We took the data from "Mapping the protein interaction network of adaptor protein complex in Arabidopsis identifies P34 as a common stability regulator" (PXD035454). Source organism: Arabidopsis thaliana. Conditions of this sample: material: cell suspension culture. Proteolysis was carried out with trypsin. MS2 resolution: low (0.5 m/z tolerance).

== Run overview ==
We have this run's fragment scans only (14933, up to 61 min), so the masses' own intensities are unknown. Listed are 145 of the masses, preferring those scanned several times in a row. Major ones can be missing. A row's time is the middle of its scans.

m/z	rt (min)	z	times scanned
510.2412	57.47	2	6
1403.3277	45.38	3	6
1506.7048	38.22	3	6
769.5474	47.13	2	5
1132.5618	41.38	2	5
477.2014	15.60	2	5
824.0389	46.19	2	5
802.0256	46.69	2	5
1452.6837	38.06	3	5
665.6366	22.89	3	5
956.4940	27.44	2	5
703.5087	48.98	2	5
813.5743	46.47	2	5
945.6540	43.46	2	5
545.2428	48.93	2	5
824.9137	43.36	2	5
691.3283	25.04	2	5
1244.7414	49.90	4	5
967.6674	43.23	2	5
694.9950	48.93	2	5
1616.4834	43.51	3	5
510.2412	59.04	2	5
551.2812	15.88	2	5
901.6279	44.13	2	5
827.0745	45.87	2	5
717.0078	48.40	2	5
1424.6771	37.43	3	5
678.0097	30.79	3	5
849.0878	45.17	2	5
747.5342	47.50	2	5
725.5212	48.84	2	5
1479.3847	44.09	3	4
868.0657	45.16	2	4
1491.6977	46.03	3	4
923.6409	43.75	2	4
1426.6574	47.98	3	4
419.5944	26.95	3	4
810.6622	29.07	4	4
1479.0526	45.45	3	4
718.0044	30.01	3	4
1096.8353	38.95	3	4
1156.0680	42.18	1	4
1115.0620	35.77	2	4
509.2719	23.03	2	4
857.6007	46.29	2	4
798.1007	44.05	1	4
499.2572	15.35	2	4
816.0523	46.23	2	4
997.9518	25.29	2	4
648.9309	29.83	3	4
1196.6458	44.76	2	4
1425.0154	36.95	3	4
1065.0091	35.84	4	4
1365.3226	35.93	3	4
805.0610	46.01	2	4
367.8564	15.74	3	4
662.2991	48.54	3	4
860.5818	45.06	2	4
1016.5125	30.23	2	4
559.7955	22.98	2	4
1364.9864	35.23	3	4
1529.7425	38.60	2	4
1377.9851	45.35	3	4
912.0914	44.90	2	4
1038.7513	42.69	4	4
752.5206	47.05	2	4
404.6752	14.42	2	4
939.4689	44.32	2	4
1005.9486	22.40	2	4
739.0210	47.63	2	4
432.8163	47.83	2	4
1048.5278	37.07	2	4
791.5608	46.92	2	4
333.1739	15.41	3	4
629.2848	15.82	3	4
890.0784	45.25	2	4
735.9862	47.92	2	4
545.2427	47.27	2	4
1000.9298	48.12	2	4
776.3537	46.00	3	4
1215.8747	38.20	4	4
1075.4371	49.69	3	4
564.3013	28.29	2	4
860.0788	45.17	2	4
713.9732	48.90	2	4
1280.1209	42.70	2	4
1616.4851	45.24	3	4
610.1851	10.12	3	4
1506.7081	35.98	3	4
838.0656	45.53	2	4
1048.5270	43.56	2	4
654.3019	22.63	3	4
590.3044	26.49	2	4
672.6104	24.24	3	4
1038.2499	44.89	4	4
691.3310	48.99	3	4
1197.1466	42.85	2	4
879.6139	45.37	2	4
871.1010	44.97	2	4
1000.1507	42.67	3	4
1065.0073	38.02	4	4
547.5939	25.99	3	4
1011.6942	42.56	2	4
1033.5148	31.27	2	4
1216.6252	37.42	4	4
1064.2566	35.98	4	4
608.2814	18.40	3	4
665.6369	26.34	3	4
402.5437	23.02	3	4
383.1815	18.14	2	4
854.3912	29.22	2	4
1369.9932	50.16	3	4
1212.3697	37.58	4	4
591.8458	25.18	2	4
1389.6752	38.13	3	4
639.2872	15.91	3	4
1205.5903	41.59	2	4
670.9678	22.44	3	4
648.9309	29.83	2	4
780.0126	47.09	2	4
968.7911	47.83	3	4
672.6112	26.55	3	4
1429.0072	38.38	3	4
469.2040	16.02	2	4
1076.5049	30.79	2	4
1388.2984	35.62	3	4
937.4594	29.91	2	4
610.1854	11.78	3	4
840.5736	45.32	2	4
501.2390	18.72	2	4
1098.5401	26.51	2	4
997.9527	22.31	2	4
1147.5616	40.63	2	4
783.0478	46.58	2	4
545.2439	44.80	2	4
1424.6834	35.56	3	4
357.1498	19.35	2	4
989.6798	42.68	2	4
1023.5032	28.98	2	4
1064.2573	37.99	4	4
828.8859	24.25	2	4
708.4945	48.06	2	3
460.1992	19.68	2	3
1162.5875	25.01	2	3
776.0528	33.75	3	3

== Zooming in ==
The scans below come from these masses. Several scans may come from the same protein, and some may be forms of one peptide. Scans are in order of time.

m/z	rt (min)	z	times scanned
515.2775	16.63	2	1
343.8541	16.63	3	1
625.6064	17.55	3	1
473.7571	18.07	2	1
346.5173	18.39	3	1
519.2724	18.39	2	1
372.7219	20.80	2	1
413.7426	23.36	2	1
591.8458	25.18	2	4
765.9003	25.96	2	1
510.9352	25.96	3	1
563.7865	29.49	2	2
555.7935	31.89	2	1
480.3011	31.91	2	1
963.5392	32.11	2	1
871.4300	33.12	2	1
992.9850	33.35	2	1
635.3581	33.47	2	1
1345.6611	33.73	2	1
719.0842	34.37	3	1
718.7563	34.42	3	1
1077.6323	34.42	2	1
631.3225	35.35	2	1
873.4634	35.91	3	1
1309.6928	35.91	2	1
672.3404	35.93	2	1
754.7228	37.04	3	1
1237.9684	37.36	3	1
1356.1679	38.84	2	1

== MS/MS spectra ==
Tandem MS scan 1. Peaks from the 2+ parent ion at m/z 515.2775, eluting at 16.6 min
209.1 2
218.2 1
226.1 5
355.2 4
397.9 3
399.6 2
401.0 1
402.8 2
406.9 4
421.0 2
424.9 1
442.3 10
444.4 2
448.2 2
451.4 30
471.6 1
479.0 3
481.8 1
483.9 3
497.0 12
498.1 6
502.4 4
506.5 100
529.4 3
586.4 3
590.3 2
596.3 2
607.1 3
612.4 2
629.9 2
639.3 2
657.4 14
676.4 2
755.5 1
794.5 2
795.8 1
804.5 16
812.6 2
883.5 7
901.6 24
Best match: KPFAGSSHAK
Conf.: very high, 99%
Protein: Small ribosomal subunit protein uS12y (RPS23B, P49201)
Peaks accounted for: y2 (218.2), y4 (442.3), y5 (529.4), y6 (586.4), y7 (657.4), y8 (804.5), y8++ (402.8), y9 (901.6), y9++ (451.4), b4 (444.4), b8 (812.6), b2-NH3 (209.1), b8-H2O (794.5), precursor-H2O++ (506.5)

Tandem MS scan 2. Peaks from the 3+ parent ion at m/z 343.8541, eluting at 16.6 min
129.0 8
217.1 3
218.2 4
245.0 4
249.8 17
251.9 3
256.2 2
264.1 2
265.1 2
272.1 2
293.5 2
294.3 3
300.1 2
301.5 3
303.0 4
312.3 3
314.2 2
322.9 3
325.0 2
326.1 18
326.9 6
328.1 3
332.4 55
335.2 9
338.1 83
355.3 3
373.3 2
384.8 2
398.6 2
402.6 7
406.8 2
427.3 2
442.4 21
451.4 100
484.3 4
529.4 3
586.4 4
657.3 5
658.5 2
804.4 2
Same neutral mass as scan 1, in a different charge state and at about the same time. Recurring here: scan 1's y2, y4, y5, y6, y8 and y9++.
Best match: KPFAGSSHAK
Conf.: very high, 99%
Protein: Small ribosomal subunit protein uS12y (RPS23B, P49201)
Peaks accounted for: y2 (218.2), y4 (442.4), y5 (529.4), y6 (586.4), y8 (804.4), y9++ (451.4), b3 (373.3), b5-NH3 (484.3)

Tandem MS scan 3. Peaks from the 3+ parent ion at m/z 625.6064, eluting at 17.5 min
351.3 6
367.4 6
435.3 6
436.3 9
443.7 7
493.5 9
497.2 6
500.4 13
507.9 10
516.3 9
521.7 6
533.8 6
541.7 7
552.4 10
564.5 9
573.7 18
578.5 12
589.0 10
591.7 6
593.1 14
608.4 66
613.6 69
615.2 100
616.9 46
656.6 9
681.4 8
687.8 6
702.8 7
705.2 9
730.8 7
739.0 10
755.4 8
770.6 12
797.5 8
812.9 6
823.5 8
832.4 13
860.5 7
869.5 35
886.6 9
Best match: HGSGSGQSSGFGQHESGSGK
Conf.: moderate, 80%
Could also be: none of these (very low, 20%)
Protein: Filaggrin-2 (FLG2, Q5D862, Homo sapiens), a common contaminant, if the peptide is right
Peaks accounted for: y5 (435.3), y6 (564.5), y7++ (351.3), y9 (886.6), y9++ (443.7), y17++ (797.5), y19++ (869.5), b14++ (656.6), y14-H2O++ (687.8), y19-H2O++ (860.5), b16-H2O++ (755.4)

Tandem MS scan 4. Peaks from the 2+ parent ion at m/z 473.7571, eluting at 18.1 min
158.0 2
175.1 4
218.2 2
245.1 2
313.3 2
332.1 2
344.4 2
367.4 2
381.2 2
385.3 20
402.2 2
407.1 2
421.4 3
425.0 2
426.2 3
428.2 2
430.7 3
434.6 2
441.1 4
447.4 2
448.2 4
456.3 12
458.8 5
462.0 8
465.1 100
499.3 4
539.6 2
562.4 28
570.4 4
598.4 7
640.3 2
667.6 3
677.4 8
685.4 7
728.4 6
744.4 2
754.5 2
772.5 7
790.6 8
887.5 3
Best match: RIDNVSSR
Conf.: very high, 99%
Protein: GYF domain-containing protein (At1g24300, F4I983)
Peaks accounted for: y1 (175.1), y4 (448.2), y5 (562.4), y6 (677.4), y7 (790.6), b3 (385.3), b4 (499.3), b5 (598.4), b6 (685.4), y2-NH3 (245.1), y3-NH3 (332.1), b3-H2O (367.4), a5 (570.4), precursor-H2O++ (465.1)

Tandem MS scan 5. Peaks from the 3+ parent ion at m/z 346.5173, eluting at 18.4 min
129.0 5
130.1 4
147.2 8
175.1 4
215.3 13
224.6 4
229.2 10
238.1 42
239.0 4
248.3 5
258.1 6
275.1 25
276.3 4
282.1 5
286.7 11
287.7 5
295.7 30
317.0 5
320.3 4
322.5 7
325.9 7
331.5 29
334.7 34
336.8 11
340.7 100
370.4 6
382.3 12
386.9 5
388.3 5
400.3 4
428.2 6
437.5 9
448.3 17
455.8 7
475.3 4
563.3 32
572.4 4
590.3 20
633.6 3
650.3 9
Best match: HHLSDVTTK
Conf.: very high, 99%
Protein: AP-1 complex subunit gamma-2 (At1g60070, Q9ZUI6)
Peaks accounted for: y1 (147.2), y2 (248.3), y3++ (175.1), y4 (448.3), y4++ (224.6), y5 (563.3), y5++ (282.1), y6 (650.3), y7++ (382.3), b2 (275.1), b3 (388.3), b4 (475.3), b4++ (238.1), b5 (590.3), b5++ (295.7), b4-H2O++ (229.2), b5-H2O++ (286.7), b8-H2O++ (437.5), precursor-H2O+++ (340.7)

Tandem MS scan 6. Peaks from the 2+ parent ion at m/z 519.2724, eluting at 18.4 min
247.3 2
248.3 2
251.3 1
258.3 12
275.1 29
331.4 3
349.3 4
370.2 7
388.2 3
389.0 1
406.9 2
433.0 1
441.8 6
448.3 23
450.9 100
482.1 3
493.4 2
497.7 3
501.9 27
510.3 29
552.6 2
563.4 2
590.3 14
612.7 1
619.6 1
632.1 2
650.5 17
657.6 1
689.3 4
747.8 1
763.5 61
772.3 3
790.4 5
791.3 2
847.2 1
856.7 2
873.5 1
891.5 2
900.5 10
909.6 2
The same neutral mass as scan 5, at another charge and at about the same time. The peaks in common include scan 5's b2, b3, b5, y2, y4 and y6.
Best match: HHLSDVTTK
Conf.: very high, 99%
Protein: AP-1 complex subunit gamma-2 (At1g60070, Q9ZUI6)
Peaks accounted for: y2 (248.3), y3 (349.3), y4 (448.3), y6 (650.5), y7 (763.5), y8 (900.5), y8++ (450.9), b2 (275.1), b3 (388.2), b5 (590.3), b6 (689.3), b7 (790.4), y8-H2O++ (441.8), b3-H2O (370.2), b7-H2O (772.3), b8-H2O (873.5), precursor-H2O++ (510.3), b7 M+1 (791.3)

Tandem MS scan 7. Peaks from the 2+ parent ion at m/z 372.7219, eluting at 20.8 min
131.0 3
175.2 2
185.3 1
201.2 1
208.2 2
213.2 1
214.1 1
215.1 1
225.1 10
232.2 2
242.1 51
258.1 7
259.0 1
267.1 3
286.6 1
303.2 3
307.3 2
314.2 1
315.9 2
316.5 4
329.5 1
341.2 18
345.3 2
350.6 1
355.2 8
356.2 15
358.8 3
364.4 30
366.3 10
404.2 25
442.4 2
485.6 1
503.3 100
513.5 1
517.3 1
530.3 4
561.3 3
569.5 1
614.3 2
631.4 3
Best match: LQVTAGR
Conf.: very high, 99%
Protein: Keratin, type II cytoskeletal 6A (KRT6A, P02538, Homo sapiens) (or a close relative), a common contaminant
Peaks accounted for: y3 (303.2), y4 (404.2), y5 (503.3), y6 (631.4), b2 (242.1), b3 (341.2), y6-H2O++ (307.3), b2-NH3 (225.1)

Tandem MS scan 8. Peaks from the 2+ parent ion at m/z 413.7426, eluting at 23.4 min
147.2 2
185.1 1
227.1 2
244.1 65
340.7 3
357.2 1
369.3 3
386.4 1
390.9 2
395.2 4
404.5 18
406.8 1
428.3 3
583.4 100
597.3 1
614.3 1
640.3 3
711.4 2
Best match: RIEAIPQ
Conf.: very high, 99%
Protein: Glutathione S-transferase class-mu 26 kDa isozyme (P08515, Schistosoma japonicum)
Peaks accounted for: y2 (244.1), y3 (357.2), y4 (428.3), b5 (583.4), b6++ (340.7), precursor-H2O++ (404.5)

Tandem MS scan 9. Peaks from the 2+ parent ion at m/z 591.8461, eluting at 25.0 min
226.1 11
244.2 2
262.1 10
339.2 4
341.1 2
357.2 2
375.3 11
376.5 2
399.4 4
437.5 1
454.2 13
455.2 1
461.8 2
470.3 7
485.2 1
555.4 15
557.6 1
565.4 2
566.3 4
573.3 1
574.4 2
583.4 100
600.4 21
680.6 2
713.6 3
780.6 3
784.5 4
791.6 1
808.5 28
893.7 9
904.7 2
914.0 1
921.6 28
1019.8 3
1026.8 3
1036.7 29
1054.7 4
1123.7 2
Relative to scan 8, this peptide measures about 356.21 Da heavier. Shifted by that mass: scan 8's y2 to 600.4 (y5 here), y3 to 713.6 (y6 here), y4 to 784.5 (y7 here).
Best match: RIEAIPQIDK
Conf.: very high, 99%
Protein: Glutathione S-transferase class-mu 26 kDa isozyme (P08515, Schistosoma japonicum)
Peaks accounted for: y2 (262.1), y3 (375.3), y5 (600.4), y6 (713.6), y7 (784.5), y9 (1026.8), b3 (399.4), b4 (470.3), b6 (680.6), b7 (808.5), b8 (921.6), b9 (1036.7), y2-H2O (244.2), b5-H2O (565.4), b5-NH3 (566.3), b9-NH3 (1019.8), a5 (555.4), a7 (780.6), a8 (893.7), y3 M+1 (376.5)

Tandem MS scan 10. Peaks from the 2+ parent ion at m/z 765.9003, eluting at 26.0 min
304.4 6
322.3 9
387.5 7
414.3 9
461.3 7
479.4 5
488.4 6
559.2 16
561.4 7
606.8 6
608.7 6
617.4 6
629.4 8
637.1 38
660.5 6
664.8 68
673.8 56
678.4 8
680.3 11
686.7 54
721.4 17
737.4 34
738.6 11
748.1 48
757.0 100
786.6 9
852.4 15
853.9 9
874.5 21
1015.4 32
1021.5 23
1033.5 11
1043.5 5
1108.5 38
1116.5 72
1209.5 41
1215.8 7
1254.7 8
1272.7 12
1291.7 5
Best match: ALHTSFEQETLVR
Conf.: very high, 99%
Protein: AP-1 complex subunit gamma-2 (At1g60070, Q9ZUI6)
Peaks accounted for: y4 (488.4), y5 (617.4), y7 (874.5), y8 (1021.5), y9 (1108.5), y10 (1209.5), y11++ (673.8), b3 (322.3), b9 (1043.5), y11-H2O++ (664.8), y12-H2O++ (721.4), precursor-H2O++ (757.0)

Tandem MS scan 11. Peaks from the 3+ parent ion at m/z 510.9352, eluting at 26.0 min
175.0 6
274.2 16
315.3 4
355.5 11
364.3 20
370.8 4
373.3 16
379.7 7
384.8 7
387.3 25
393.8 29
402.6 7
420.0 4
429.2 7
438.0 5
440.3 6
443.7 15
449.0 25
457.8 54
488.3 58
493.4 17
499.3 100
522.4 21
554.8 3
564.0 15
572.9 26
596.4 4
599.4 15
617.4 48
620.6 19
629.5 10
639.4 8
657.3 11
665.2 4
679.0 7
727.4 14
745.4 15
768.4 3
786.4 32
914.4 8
Best match: ALHTSFEQETLVR
Conf.: very high, 99%
Protein: AP-1 complex subunit gamma-2 (At1g60070, Q9ZUI6)
Peaks accounted for: y1 (175.0), y2 (274.2), y3 (387.3), y4 (488.3), y5 (617.4), y6 (745.4), y6++ (373.3), y7++ (438.0), y9++ (554.8), b6 (657.3), b7 (786.4), b7++ (393.8), b8 (914.4), b8++ (457.8), b9++ (522.4), b10++ (572.9), b11++ (629.5), b12++ (679.0), y5-H2O (599.4), y6-H2O (727.4), y6-H2O++ (364.3), y10-H2O++ (596.4), b6-H2O (639.4), b7-H2O (768.4), b7-H2O++ (384.8), b10-H2O++ (564.0)

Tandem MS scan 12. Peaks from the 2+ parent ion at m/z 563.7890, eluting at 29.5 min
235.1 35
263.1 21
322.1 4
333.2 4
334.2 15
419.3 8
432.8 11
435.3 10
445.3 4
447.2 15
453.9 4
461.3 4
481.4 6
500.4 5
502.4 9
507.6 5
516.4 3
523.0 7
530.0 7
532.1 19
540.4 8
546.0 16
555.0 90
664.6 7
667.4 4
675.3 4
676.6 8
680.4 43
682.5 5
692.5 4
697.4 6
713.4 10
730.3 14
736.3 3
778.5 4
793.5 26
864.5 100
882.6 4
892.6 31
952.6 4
Best match: YVALNMLM[+15.9949]R
Conf.: high, 95%
Protein: AP-1 complex subunit gamma-2 (At1g60070, Q9ZUI6)
Peaks accounted for: y2 (322.1), y3 (435.3), y5 (680.4), y6 (793.5), y7 (864.5), y7++ (432.8), b2 (263.1), b3 (334.2), b4 (447.2), b6 (692.5), b8 (952.6), b6-NH3 (675.3), a2 (235.1), a4 (419.3), precursor-H2O++ (555.0)

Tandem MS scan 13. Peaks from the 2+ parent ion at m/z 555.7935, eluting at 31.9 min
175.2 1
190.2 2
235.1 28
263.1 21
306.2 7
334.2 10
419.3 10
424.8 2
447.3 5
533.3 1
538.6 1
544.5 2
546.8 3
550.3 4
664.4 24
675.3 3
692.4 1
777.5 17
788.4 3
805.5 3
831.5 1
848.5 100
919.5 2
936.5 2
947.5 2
Relative to scan 12, this peptide measures about 15.99 Da lighter. Recurring here: that scan's b2, b3, b4 and b6. Moved by the same mass: scan 12's b8 to 936.5, y3 to 419.3, y5 to 664.4, y6 to 777.5, y7 to 848.5.
Best match: YVALNMLMR
Conf.: very high, 99%
Protein: AP-1 complex subunit gamma-2 (At1g60070, Q9ZUI6)
Peaks accounted for: y1 (175.2), y3 (419.3), y4 (550.3), y5 (664.4), y6 (777.5), y7 (848.5), y7++ (424.8), b2 (263.1), b3 (334.2), b4 (447.3), b6 (692.4), b7 (805.5), b8 (936.5), y7-NH3 (831.5), b5-NH3 (544.5), b6-NH3 (675.3), b7-NH3 (788.4), b8-NH3 (919.5), a2 (235.1), precursor-H2O++ (546.8)

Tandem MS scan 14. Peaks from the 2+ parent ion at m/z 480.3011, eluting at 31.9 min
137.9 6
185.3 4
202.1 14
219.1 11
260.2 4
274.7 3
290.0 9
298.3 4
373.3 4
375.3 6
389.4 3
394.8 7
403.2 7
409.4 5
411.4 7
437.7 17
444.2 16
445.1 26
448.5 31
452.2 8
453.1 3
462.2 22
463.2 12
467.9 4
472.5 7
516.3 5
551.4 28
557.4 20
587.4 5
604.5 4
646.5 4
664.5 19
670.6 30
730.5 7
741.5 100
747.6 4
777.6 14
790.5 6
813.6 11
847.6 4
Best match: AM[+15.9949]ALIALLK
Conf.: very high, 99%
Protein: AP-1 complex subunit gamma-2 (At1g60070, Q9ZUI6)
Peaks accounted for: y2 (260.2), y3 (373.3), y4 (444.2), y5 (557.4), y6 (670.6), y7 (741.5), y8++ (445.1), b2 (219.1), b3 (290.0), b4 (403.2), b5 (516.3), b6 (587.4), b8 (813.6), b2-NH3 (202.1), a4 (375.3)

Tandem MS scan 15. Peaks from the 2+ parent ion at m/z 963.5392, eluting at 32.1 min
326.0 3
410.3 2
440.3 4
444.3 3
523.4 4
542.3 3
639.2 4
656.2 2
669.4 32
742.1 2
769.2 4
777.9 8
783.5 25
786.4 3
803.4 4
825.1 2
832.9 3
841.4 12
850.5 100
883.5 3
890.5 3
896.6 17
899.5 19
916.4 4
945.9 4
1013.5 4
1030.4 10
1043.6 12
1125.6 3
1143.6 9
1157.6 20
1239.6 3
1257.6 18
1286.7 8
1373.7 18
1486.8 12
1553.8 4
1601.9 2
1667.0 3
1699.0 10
Best match: KVPDLSENFINPGAALLK
Conf.: very high, 99%
Protein: AP-1 complex subunit gamma-2 (At1g60070, Q9ZUI6)
Peaks accounted for: y4 (444.3), y7 (669.4), y8 (783.5), y9 (896.6), y10 (1043.6), y11 (1157.6), y12 (1286.7), y13 (1373.7), y14 (1486.8), y15 (1601.9), y16 (1699.0), y17++ (899.5), b4 (440.3), b8 (883.5), b9 (1030.4), b10 (1143.6), b11 (1257.6), b15 (1553.8), b16 (1667.0), b9-NH3 (1013.5), b10-H2O (1125.6), b11-H2O (1239.6), y16-H2O++ or y16-NH3++ (841.4)

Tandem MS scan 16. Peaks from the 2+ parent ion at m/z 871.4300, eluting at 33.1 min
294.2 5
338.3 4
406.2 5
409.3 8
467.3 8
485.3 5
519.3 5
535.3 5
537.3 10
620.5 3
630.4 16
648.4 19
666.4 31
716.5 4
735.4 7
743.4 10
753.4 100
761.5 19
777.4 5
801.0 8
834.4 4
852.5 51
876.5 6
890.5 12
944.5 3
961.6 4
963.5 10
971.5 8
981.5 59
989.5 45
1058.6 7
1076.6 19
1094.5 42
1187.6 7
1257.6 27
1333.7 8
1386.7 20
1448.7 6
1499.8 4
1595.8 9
Best match: ELIEYLEVSEQDFK
Conf.: very high, 99%
Protein: AP-1 complex subunit gamma-2 (At1g60070, Q9ZUI6)
Peaks accounted for: y2 (294.2), y3 (409.3), y4 (537.3), y5 (666.4), y6 (753.4), y7 (852.5), y8 (981.5), y9 (1094.5), y10 (1257.6), y11 (1386.7), y12 (1499.8), b4 (485.3), b5 (648.4), b6 (761.5), b7 (890.5), b8 (989.5), b9 (1076.6), b11 (1333.7), b12 (1448.7), b13 (1595.8), y4-H2O (519.3), y6-H2O (735.4), y7-H2O (834.4), y8-H2O (963.5), b3-H2O (338.3), b4-H2O (467.3), b5-H2O (630.4), b6-H2O (743.4), b8-H2O (971.5), b9-H2O (1058.6), b10-H2O (1187.6), a8 (961.6)

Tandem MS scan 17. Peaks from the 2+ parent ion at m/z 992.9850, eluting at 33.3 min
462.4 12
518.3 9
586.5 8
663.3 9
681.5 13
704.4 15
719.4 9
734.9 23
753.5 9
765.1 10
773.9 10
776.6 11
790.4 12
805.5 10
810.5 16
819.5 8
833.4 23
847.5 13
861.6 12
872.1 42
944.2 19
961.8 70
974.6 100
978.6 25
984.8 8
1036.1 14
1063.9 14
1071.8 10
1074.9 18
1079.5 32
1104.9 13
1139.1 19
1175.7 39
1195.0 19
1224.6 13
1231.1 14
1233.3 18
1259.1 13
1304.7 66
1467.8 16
Best match: LEM[+15.9949]QYETLQEELMALK
Conf.: very high, 99%
Protein: Keratin, type I cytoskeletal 9 (KRT9, P35527, Homo sapiens) (or a close relative), a common contaminant
Peaks accounted for: y4 (462.4), y6 (704.4), y7 (833.4), y8 (961.8), y9 (1074.9), y10 (1175.7), y11 (1304.7), y12 (1467.8), y14++ (872.1), b4 (518.3), b5 (681.5), b6 (810.5), b5-H2O (663.3)

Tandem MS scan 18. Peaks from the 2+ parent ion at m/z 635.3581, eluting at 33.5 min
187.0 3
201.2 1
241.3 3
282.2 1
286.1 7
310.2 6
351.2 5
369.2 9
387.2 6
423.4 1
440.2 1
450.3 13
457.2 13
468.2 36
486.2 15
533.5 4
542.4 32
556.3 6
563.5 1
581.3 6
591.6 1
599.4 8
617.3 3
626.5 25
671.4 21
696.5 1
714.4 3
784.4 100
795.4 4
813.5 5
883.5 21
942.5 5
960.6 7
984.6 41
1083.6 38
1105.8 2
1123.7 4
Best match: SVVTVIDVFYK
Conf.: very high, 99%
Protein: Filaggrin-2 (FLG2, Q5D862, Homo sapiens), a common contaminant
Peaks accounted for: y2 (310.2), y3 (457.2), y4 (556.3), y5 (671.4), y6 (784.4), y7 (883.5), y8 (984.6), y9 (1083.6), y9++ (542.4), b2 (187.0), b3 (286.1), b4 (387.2), b5 (486.2), b6 (599.4), b7 (714.4), b8 (813.5), b9 (960.6), b10 (1123.7), y3-NH3 (440.2), b4-H2O (369.2), b5-H2O (468.2), b6-H2O (581.3), b7-H2O (696.5), b8-H2O (795.4), b9-H2O (942.5), precursor-H2O++ (626.5)

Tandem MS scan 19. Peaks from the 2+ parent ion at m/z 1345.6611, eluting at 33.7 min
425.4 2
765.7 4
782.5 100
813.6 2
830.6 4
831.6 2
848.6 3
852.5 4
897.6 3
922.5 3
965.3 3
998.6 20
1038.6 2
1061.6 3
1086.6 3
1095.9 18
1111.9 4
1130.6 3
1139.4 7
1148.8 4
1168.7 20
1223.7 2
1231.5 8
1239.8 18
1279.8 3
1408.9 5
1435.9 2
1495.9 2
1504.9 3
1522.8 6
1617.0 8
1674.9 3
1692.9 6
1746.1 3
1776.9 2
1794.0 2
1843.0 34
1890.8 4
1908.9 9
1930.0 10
Best match: DIANSPYSPEYDVAGITDPFLHIR
Conf.: very high, 99%
Protein: AP-1 complex subunit gamma-2 (At1g60070, Q9ZUI6)
Peaks accounted for: y3 (425.4), y6 (782.5), y7 (897.6), y8 (998.6), y9 (1111.9), y10 (1168.7), y11 (1239.8), y14 (1617.0), y15 (1746.1), y16 (1843.0), y17 (1930.0), y19++ (1095.9), y20++ (1139.4), y22++ (1231.5), b8 (848.6), b14 (1522.8), b16 (1692.9), b17 (1794.0), b18 (1908.9), y13-H2O (1435.9), y19-H2O++ (1086.6), b8-H2O (830.6), b14-H2O (1504.9), b16-H2O (1674.9), b17-NH3 (1776.9)

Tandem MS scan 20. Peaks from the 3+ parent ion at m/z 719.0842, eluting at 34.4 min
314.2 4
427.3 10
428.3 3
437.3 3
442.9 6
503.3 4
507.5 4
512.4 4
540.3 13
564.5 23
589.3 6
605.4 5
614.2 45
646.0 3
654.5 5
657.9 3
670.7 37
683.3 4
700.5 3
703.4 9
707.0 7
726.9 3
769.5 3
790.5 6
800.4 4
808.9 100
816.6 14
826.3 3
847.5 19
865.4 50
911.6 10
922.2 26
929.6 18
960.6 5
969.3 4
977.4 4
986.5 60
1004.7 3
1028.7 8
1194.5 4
Best match: ALELIYLLVNEN[+0.9840]NVKPLAK
Conf.: moderate, 75%
Could also be: ALELIYLLVN[+0.9840]ENNVKPLAK (very low, 10%); ALELIYLLVNENN[+0.9840]VKPLAK (very low, 10%)
Positional isomers that this scan does not fully resolve.
Protein: AP-1 complex subunit gamma-2 (At1g60070, Q9ZUI6)
Peaks accounted for, assuming the first: y7 (769.5), y8++ (442.9), y9++ (507.5), y10++ (564.5), y11++ (614.2), y12++ (670.7), y13++ (726.9), y14++ (808.9), y15++ (865.4), y17++ (986.5), b4 (427.3), b5 (540.3), b6 (703.4), b7 (816.6), b8 (929.6), b9 (1028.7), b14++ (800.4), b8-H2O (911.6), b17-H2O++ (960.6), a5 (512.4)

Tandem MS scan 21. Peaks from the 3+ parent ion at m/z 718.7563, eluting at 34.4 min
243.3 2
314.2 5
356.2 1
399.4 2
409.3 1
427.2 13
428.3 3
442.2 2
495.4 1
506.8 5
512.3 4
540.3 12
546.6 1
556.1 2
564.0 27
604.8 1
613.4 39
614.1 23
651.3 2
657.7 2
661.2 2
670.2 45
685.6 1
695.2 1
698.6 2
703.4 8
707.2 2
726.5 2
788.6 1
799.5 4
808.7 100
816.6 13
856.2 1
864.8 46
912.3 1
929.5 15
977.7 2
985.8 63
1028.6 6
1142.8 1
Best match: ALELIYLLVNENNVKPLAK
Conf.: very high, 99%
Protein: AP-1 complex subunit gamma-2 (At1g60070, Q9ZUI6)
Peaks accounted for: y8++ (442.2), y9++ (506.8), y10++ (564.0), y11++ (613.4), y12++ (670.2), y13++ (726.5), y15++ (864.8), y17++ (985.8), y17+++ (657.7), b4 (427.2), b5 (540.3), b6 (703.4), b7 (816.6), b8 (929.5), b9 (1028.6), a5 (512.3)

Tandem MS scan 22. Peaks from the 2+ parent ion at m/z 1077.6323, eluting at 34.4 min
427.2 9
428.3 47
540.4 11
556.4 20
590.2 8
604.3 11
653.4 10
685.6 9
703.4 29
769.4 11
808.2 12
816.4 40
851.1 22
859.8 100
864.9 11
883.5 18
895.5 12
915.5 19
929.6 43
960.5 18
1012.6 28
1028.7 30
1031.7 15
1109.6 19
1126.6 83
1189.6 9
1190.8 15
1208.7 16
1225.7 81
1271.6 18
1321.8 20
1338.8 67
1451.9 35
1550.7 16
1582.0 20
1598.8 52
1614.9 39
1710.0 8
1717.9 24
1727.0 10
The same neutral mass as scan 21, at another charge and at about the same time. Shared peaks include scan 21's b4, b5, b6, b7, b8 and b9.
Best match: ALELIYLLVNENNVKPLAK
Conf.: very high, 99%
Protein: AP-1 complex subunit gamma-2 (At1g60070, Q9ZUI6)
Peaks accounted for: y4 (428.3), y5 (556.4), y7 (769.4), y8 (883.5), y9 (1012.6), y10 (1126.6), y11 (1225.7), y12 (1338.8), y13 (1451.9), y14 (1614.9), y14++ (808.2), b4 (427.2), b5 (540.4), b6 (703.4), b7 (816.4), b8 (929.6), b9 (1028.7), b11 (1271.6), b14 (1598.8), b15 (1727.0), y10-NH3 (1109.6), y11-NH3 (1208.7), y11-H2O++ (604.3), y12-NH3 (1321.8)

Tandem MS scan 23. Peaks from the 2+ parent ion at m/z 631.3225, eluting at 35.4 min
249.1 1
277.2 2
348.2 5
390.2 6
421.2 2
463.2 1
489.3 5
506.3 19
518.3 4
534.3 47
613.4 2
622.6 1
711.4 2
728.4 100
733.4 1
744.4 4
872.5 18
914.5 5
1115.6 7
Best match: YIAWPLQGWQ
Conf.: very high, 99%
Protein: Glutathione S-transferase class-mu 26 kDa isozyme (P08515, Schistosoma japonicum)
Peaks accounted for: y3 (390.2), y4 (518.3), y6 (728.4), y7 (914.5), b2 (277.2), b3 (348.2), b4 (534.3), b6 (744.4), b7 (872.5), b9 (1115.6), y6-NH3 (711.4), a2 (249.1), a4 (506.3)

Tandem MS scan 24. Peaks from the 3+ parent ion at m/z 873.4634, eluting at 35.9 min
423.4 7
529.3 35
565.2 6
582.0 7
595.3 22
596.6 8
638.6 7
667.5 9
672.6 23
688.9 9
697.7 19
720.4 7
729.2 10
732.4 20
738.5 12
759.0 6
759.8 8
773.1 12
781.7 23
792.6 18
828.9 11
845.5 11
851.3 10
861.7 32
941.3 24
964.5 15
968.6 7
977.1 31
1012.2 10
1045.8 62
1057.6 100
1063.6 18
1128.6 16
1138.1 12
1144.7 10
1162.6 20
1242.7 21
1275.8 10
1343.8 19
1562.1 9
Best match: EDVWHALIVVITNAPDLHGYTVR
Conf.: very high, 99%
Protein: AP-1 complex subunit gamma-2 (At1g60070, Q9ZUI6)
Peaks accounted for: y5 (595.3), y6 (732.4), y7 (845.5), y7++ (423.4), y9 (1057.6), y9++ (529.3), y10 (1128.6), y10++ (565.2), y11 (1242.7), y12 (1343.8), y12++ (672.6), y13++ (729.2), y17++ (941.3), y20++ (1138.1), y20+++ (759.0), b5 (667.5), b6 (738.5), b8 (964.5), b9 (1063.6), b10 (1162.6), b10++ (582.0), b11 (1275.8), b11++ (638.6), b12++ (688.9), b14++ (781.7), b10-H2O (1144.7)

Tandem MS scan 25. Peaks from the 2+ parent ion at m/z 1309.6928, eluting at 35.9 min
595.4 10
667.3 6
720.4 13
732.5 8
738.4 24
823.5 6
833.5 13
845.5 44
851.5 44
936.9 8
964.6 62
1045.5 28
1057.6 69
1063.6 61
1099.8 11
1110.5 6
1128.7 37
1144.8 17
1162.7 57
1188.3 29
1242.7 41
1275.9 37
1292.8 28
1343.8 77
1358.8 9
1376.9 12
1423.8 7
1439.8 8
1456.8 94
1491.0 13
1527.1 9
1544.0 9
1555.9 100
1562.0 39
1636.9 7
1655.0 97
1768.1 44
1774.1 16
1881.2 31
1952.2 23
The same neutral mass as scan 24, at another charge and at about the same time. Recurring here: scan 24's b11, y5, y6, y7, y9, y10, y11 and y12.
Best match: EDVWHALIVVITNAPDLHGYTVR
Conf.: very high, 99%
Protein: AP-1 complex subunit gamma-2 (At1g60070, Q9ZUI6)
Peaks accounted for: y5 (595.4), y6 (732.5), y7 (845.5), y9 (1057.6), y10 (1128.7), y11 (1242.7), y12 (1343.8), y13 (1456.8), y14 (1555.9), y15 (1655.0), y16 (1768.1), y17 (1881.2), y18 (1952.2), b5 (667.3), b6 (738.4), b7 (851.5), b8 (964.6), b9 (1063.6), b10 (1162.7), b11 (1275.9), b12 (1376.9), b13 (1491.0), b14 (1562.0), b16 (1774.1), y10-H2O (1110.5), y13-NH3 (1439.8), y15-H2O (1636.9), b6-H2O (720.4), b7-H2O (833.5), b10-H2O (1144.8), b12-H2O (1358.8), b14-H2O (1544.0), a7 (823.5), b9-H2O or y19++ (1045.5)

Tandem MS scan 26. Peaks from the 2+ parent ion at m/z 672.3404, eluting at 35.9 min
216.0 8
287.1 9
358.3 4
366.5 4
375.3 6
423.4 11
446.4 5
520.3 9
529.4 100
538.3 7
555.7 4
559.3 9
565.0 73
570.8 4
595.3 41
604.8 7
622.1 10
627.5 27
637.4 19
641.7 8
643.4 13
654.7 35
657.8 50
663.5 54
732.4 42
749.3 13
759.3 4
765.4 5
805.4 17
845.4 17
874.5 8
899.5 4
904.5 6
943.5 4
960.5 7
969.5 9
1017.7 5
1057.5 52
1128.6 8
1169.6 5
Compared with scan 24, the neutral mass is about 1274.70 Da lighter. Shared peaks include scan 24's y5, y6, y7, y7++, y9, y9++, y10 and y10++.
Best match: TNAPDLHGYTVR
Conf.: very high, 99%
Protein: AP-1 complex subunit gamma-2 (At1g60070, Q9ZUI6)
Peaks accounted for: y3 (375.3), y4 (538.3), y5 (595.3), y6 (732.4), y7 (845.4), y7++ (423.4), y8 (960.5), y9 (1057.5), y9++ (529.4), y10 (1128.6), y10++ (565.0), y11++ (622.1), b2 (216.0), b3 (287.1), b7 (749.3), b9 (969.5), b11 (1169.6), y4-H2O (520.3), y8-NH3 (943.5), precursor-H2O++ (663.5)

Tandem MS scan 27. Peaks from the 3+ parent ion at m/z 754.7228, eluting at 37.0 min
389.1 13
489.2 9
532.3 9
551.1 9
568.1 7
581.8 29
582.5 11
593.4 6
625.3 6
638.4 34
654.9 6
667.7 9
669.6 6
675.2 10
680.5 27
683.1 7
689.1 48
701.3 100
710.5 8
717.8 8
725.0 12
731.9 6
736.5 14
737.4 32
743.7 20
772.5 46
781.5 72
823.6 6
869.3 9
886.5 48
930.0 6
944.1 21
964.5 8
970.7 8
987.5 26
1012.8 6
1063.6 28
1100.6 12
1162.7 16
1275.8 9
Compared with scan 24, the neutral mass is about 356.22 Da lighter. Shared peaks include scan 24's b8, b9, b10, b10++, b11, b11++, b12++ and b14++. Moved by the same mass: scan 24's y7 to 489.2 (y4 here), y9 to 701.3 (y6 here), y10 to 772.5 (y7 here), y11 to 886.5 (y8 here), y12 to 987.5 (y9 here).
Best match: EDVWHALIVVITNAPDLHGY
Conf.: very high, 99%
Protein: AP-1 complex subunit gamma-2 (At1g60070, Q9ZUI6)
Peaks accounted for: y4 (489.2), y6 (701.3), y7 (772.5), y8 (886.5), y9 (987.5), y10 (1100.6), y10++ (551.1), b8 (964.5), b9 (1063.6), b9++ (532.3), b10 (1162.7), b10++ (581.8), b11 (1275.8), b11++ (638.4), b12++ (689.1), b14++ (781.5), b17++ (944.1), b18++ (1012.8)

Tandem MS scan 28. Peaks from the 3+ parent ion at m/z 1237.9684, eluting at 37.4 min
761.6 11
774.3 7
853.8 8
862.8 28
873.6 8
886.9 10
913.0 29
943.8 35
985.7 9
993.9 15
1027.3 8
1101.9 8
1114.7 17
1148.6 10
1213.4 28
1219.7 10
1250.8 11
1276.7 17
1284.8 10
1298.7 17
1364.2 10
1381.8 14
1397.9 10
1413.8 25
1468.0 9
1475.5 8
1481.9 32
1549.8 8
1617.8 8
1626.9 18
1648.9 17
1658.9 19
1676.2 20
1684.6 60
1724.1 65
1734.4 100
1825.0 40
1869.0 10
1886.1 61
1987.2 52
Best match: QSENPQTTDIVANFINLTPNVYTEFLFQAAVPK at M+2
Conf.: high, 90%
Protein: AP-1 complex subunit gamma-2 (At1g60070, Q9ZUI6)
Peaks accounted for: y8 (873.6), y11 (1250.8), y12 (1413.8), y14 (1626.9), y15 (1724.1), y15++ (862.8), y16 (1825.0), y16++ (913.0), y23++ (1298.7), b10 (1114.7), b12 (1284.8), b15 (1658.9), b16++ (886.9), b17 (1886.1), b17++ (943.8), b18 (1987.2), b18++ (993.9), b29++ (1648.9), b30++ (1684.6), y15-H2O++ (853.8), b13-NH3 (1381.8), b17-NH3 (1869.0)

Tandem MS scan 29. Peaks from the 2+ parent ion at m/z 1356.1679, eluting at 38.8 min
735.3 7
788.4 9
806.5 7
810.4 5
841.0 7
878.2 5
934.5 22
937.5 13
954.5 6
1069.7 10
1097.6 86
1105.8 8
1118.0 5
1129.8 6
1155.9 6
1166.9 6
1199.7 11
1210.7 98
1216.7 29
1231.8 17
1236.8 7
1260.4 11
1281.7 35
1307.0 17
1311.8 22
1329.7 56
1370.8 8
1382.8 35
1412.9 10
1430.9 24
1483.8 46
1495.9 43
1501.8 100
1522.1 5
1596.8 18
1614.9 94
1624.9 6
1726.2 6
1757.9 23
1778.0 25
Best match: LDNLQQEIDFLTALYQAELSQMQ
Conf.: very high, 99%
Protein: Keratin, type II cytoskeletal 1 (KRT1, P04264, Homo sapiens) (or a close relative), a common contaminant
Peaks accounted for: y6 (735.3), y7 (806.5), y8 (934.5), y9 (1097.6), y10 (1210.7), y11 (1281.7), y12 (1382.8), y13 (1495.9), y15 (1757.9), b8 (954.5), b9 (1069.7), b10 (1216.7), b11 (1329.7), b12 (1430.9), b13 (1501.8), b14 (1614.9), b15 (1778.0), y7-H2O (788.4), y14-H2O (1624.9), b8-NH3 (937.5), b10-NH3 (1199.7), b11-H2O (1311.8), b12-H2O (1412.9), b13-H2O (1483.8), b14-H2O (1596.8)

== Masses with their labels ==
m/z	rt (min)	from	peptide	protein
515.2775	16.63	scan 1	KPFAGSSHAK	RPS23B
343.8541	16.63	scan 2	KPFAGSSHAK	RPS23B
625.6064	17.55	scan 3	HGSGSGQSSGFGQHESGSGK (uncertain)	FLG2 of Homo sapiens, a contaminant, if the peptide is right
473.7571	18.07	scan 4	RIDNVSSR	GYF domain-containing protein (F4I983)
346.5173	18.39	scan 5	HHLSDVTTK	At1g60070
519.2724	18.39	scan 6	HHLSDVTTK	At1g60070
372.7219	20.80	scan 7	LQVTAGR	KRT6A of Homo sapiens (or a close relative), a contaminant
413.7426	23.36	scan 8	RIEAIPQ	Glutathione S-transferase class-mu 26 kDa isozyme (P08515)
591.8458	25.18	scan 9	RIEAIPQIDK	Glutathione S-transferase class-mu 26 kDa isozyme (P08515)
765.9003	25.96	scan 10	ALHTSFEQETLVR	At1g60070
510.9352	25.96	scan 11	ALHTSFEQETLVR	At1g60070
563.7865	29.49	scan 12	YVALNMLM[+15.9949]R	At1g60070
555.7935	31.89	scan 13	YVALNMLMR	At1g60070
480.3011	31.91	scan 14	AM[+15.9949]ALIALLK	At1g60070
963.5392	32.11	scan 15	KVPDLSENFINPGAALLK	At1g60070
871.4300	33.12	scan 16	ELIEYLEVSEQDFK	At1g60070
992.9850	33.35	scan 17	LEM[+15.9949]QYETLQEELMALK	KRT9 of Homo sapiens (or a close relative), a contaminant
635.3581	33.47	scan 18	SVVTVIDVFYK	FLG2 of Homo sapiens, a contaminant
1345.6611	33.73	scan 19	DIANSPYSPEYDVAGITDPFLHIR	At1g60070
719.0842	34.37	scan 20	ALELIYLLVNEN[+0.9840]NVKPLAK (site uncertain)	At1g60070
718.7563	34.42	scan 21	ALELIYLLVNENNVKPLAK	At1g60070
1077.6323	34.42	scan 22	ALELIYLLVNENNVKPLAK	At1g60070
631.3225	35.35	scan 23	YIAWPLQGWQ	Glutathione S-transferase class-mu 26 kDa isozyme (P08515)
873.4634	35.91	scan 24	EDVWHALIVVITNAPDLHGYTVR	At1g60070
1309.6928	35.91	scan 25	EDVWHALIVVITNAPDLHGYTVR	At1g60070
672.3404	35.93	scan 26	TNAPDLHGYTVR	At1g60070
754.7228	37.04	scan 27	EDVWHALIVVITNAPDLHGY	At1g60070
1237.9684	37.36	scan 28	QSENPQTTDIVANFINLTPNVYTEFLFQAAVPK at M+2	At1g60070
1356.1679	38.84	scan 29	LDNLQQEIDFLTALYQAELSQMQ	KRT1 of Homo sapiens (or a close relative), a contaminant

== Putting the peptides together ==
- Scans 5, 6, 10, 11, 12, 13, 14, 15, 16, 19, 20, 21, 22, 24, 25, 26, 27 and 28: 12 peptides of AP-1 complex subunit gamma-2 (At1g60070, Q9ZUI6). These scans cover residues 170-187, 229-252, 330-338, 369-401, 439-461, 466-478, 521-538 and 766-798 of its 862 residues.
- Scans 8, 9 and 23: 3 peptides of Glutathione S-transferase class-mu 26 kDa isozyme (P08515, Schistosoma japonicum). These scans cover residues 182-191 and 198-207 of its 218 residues.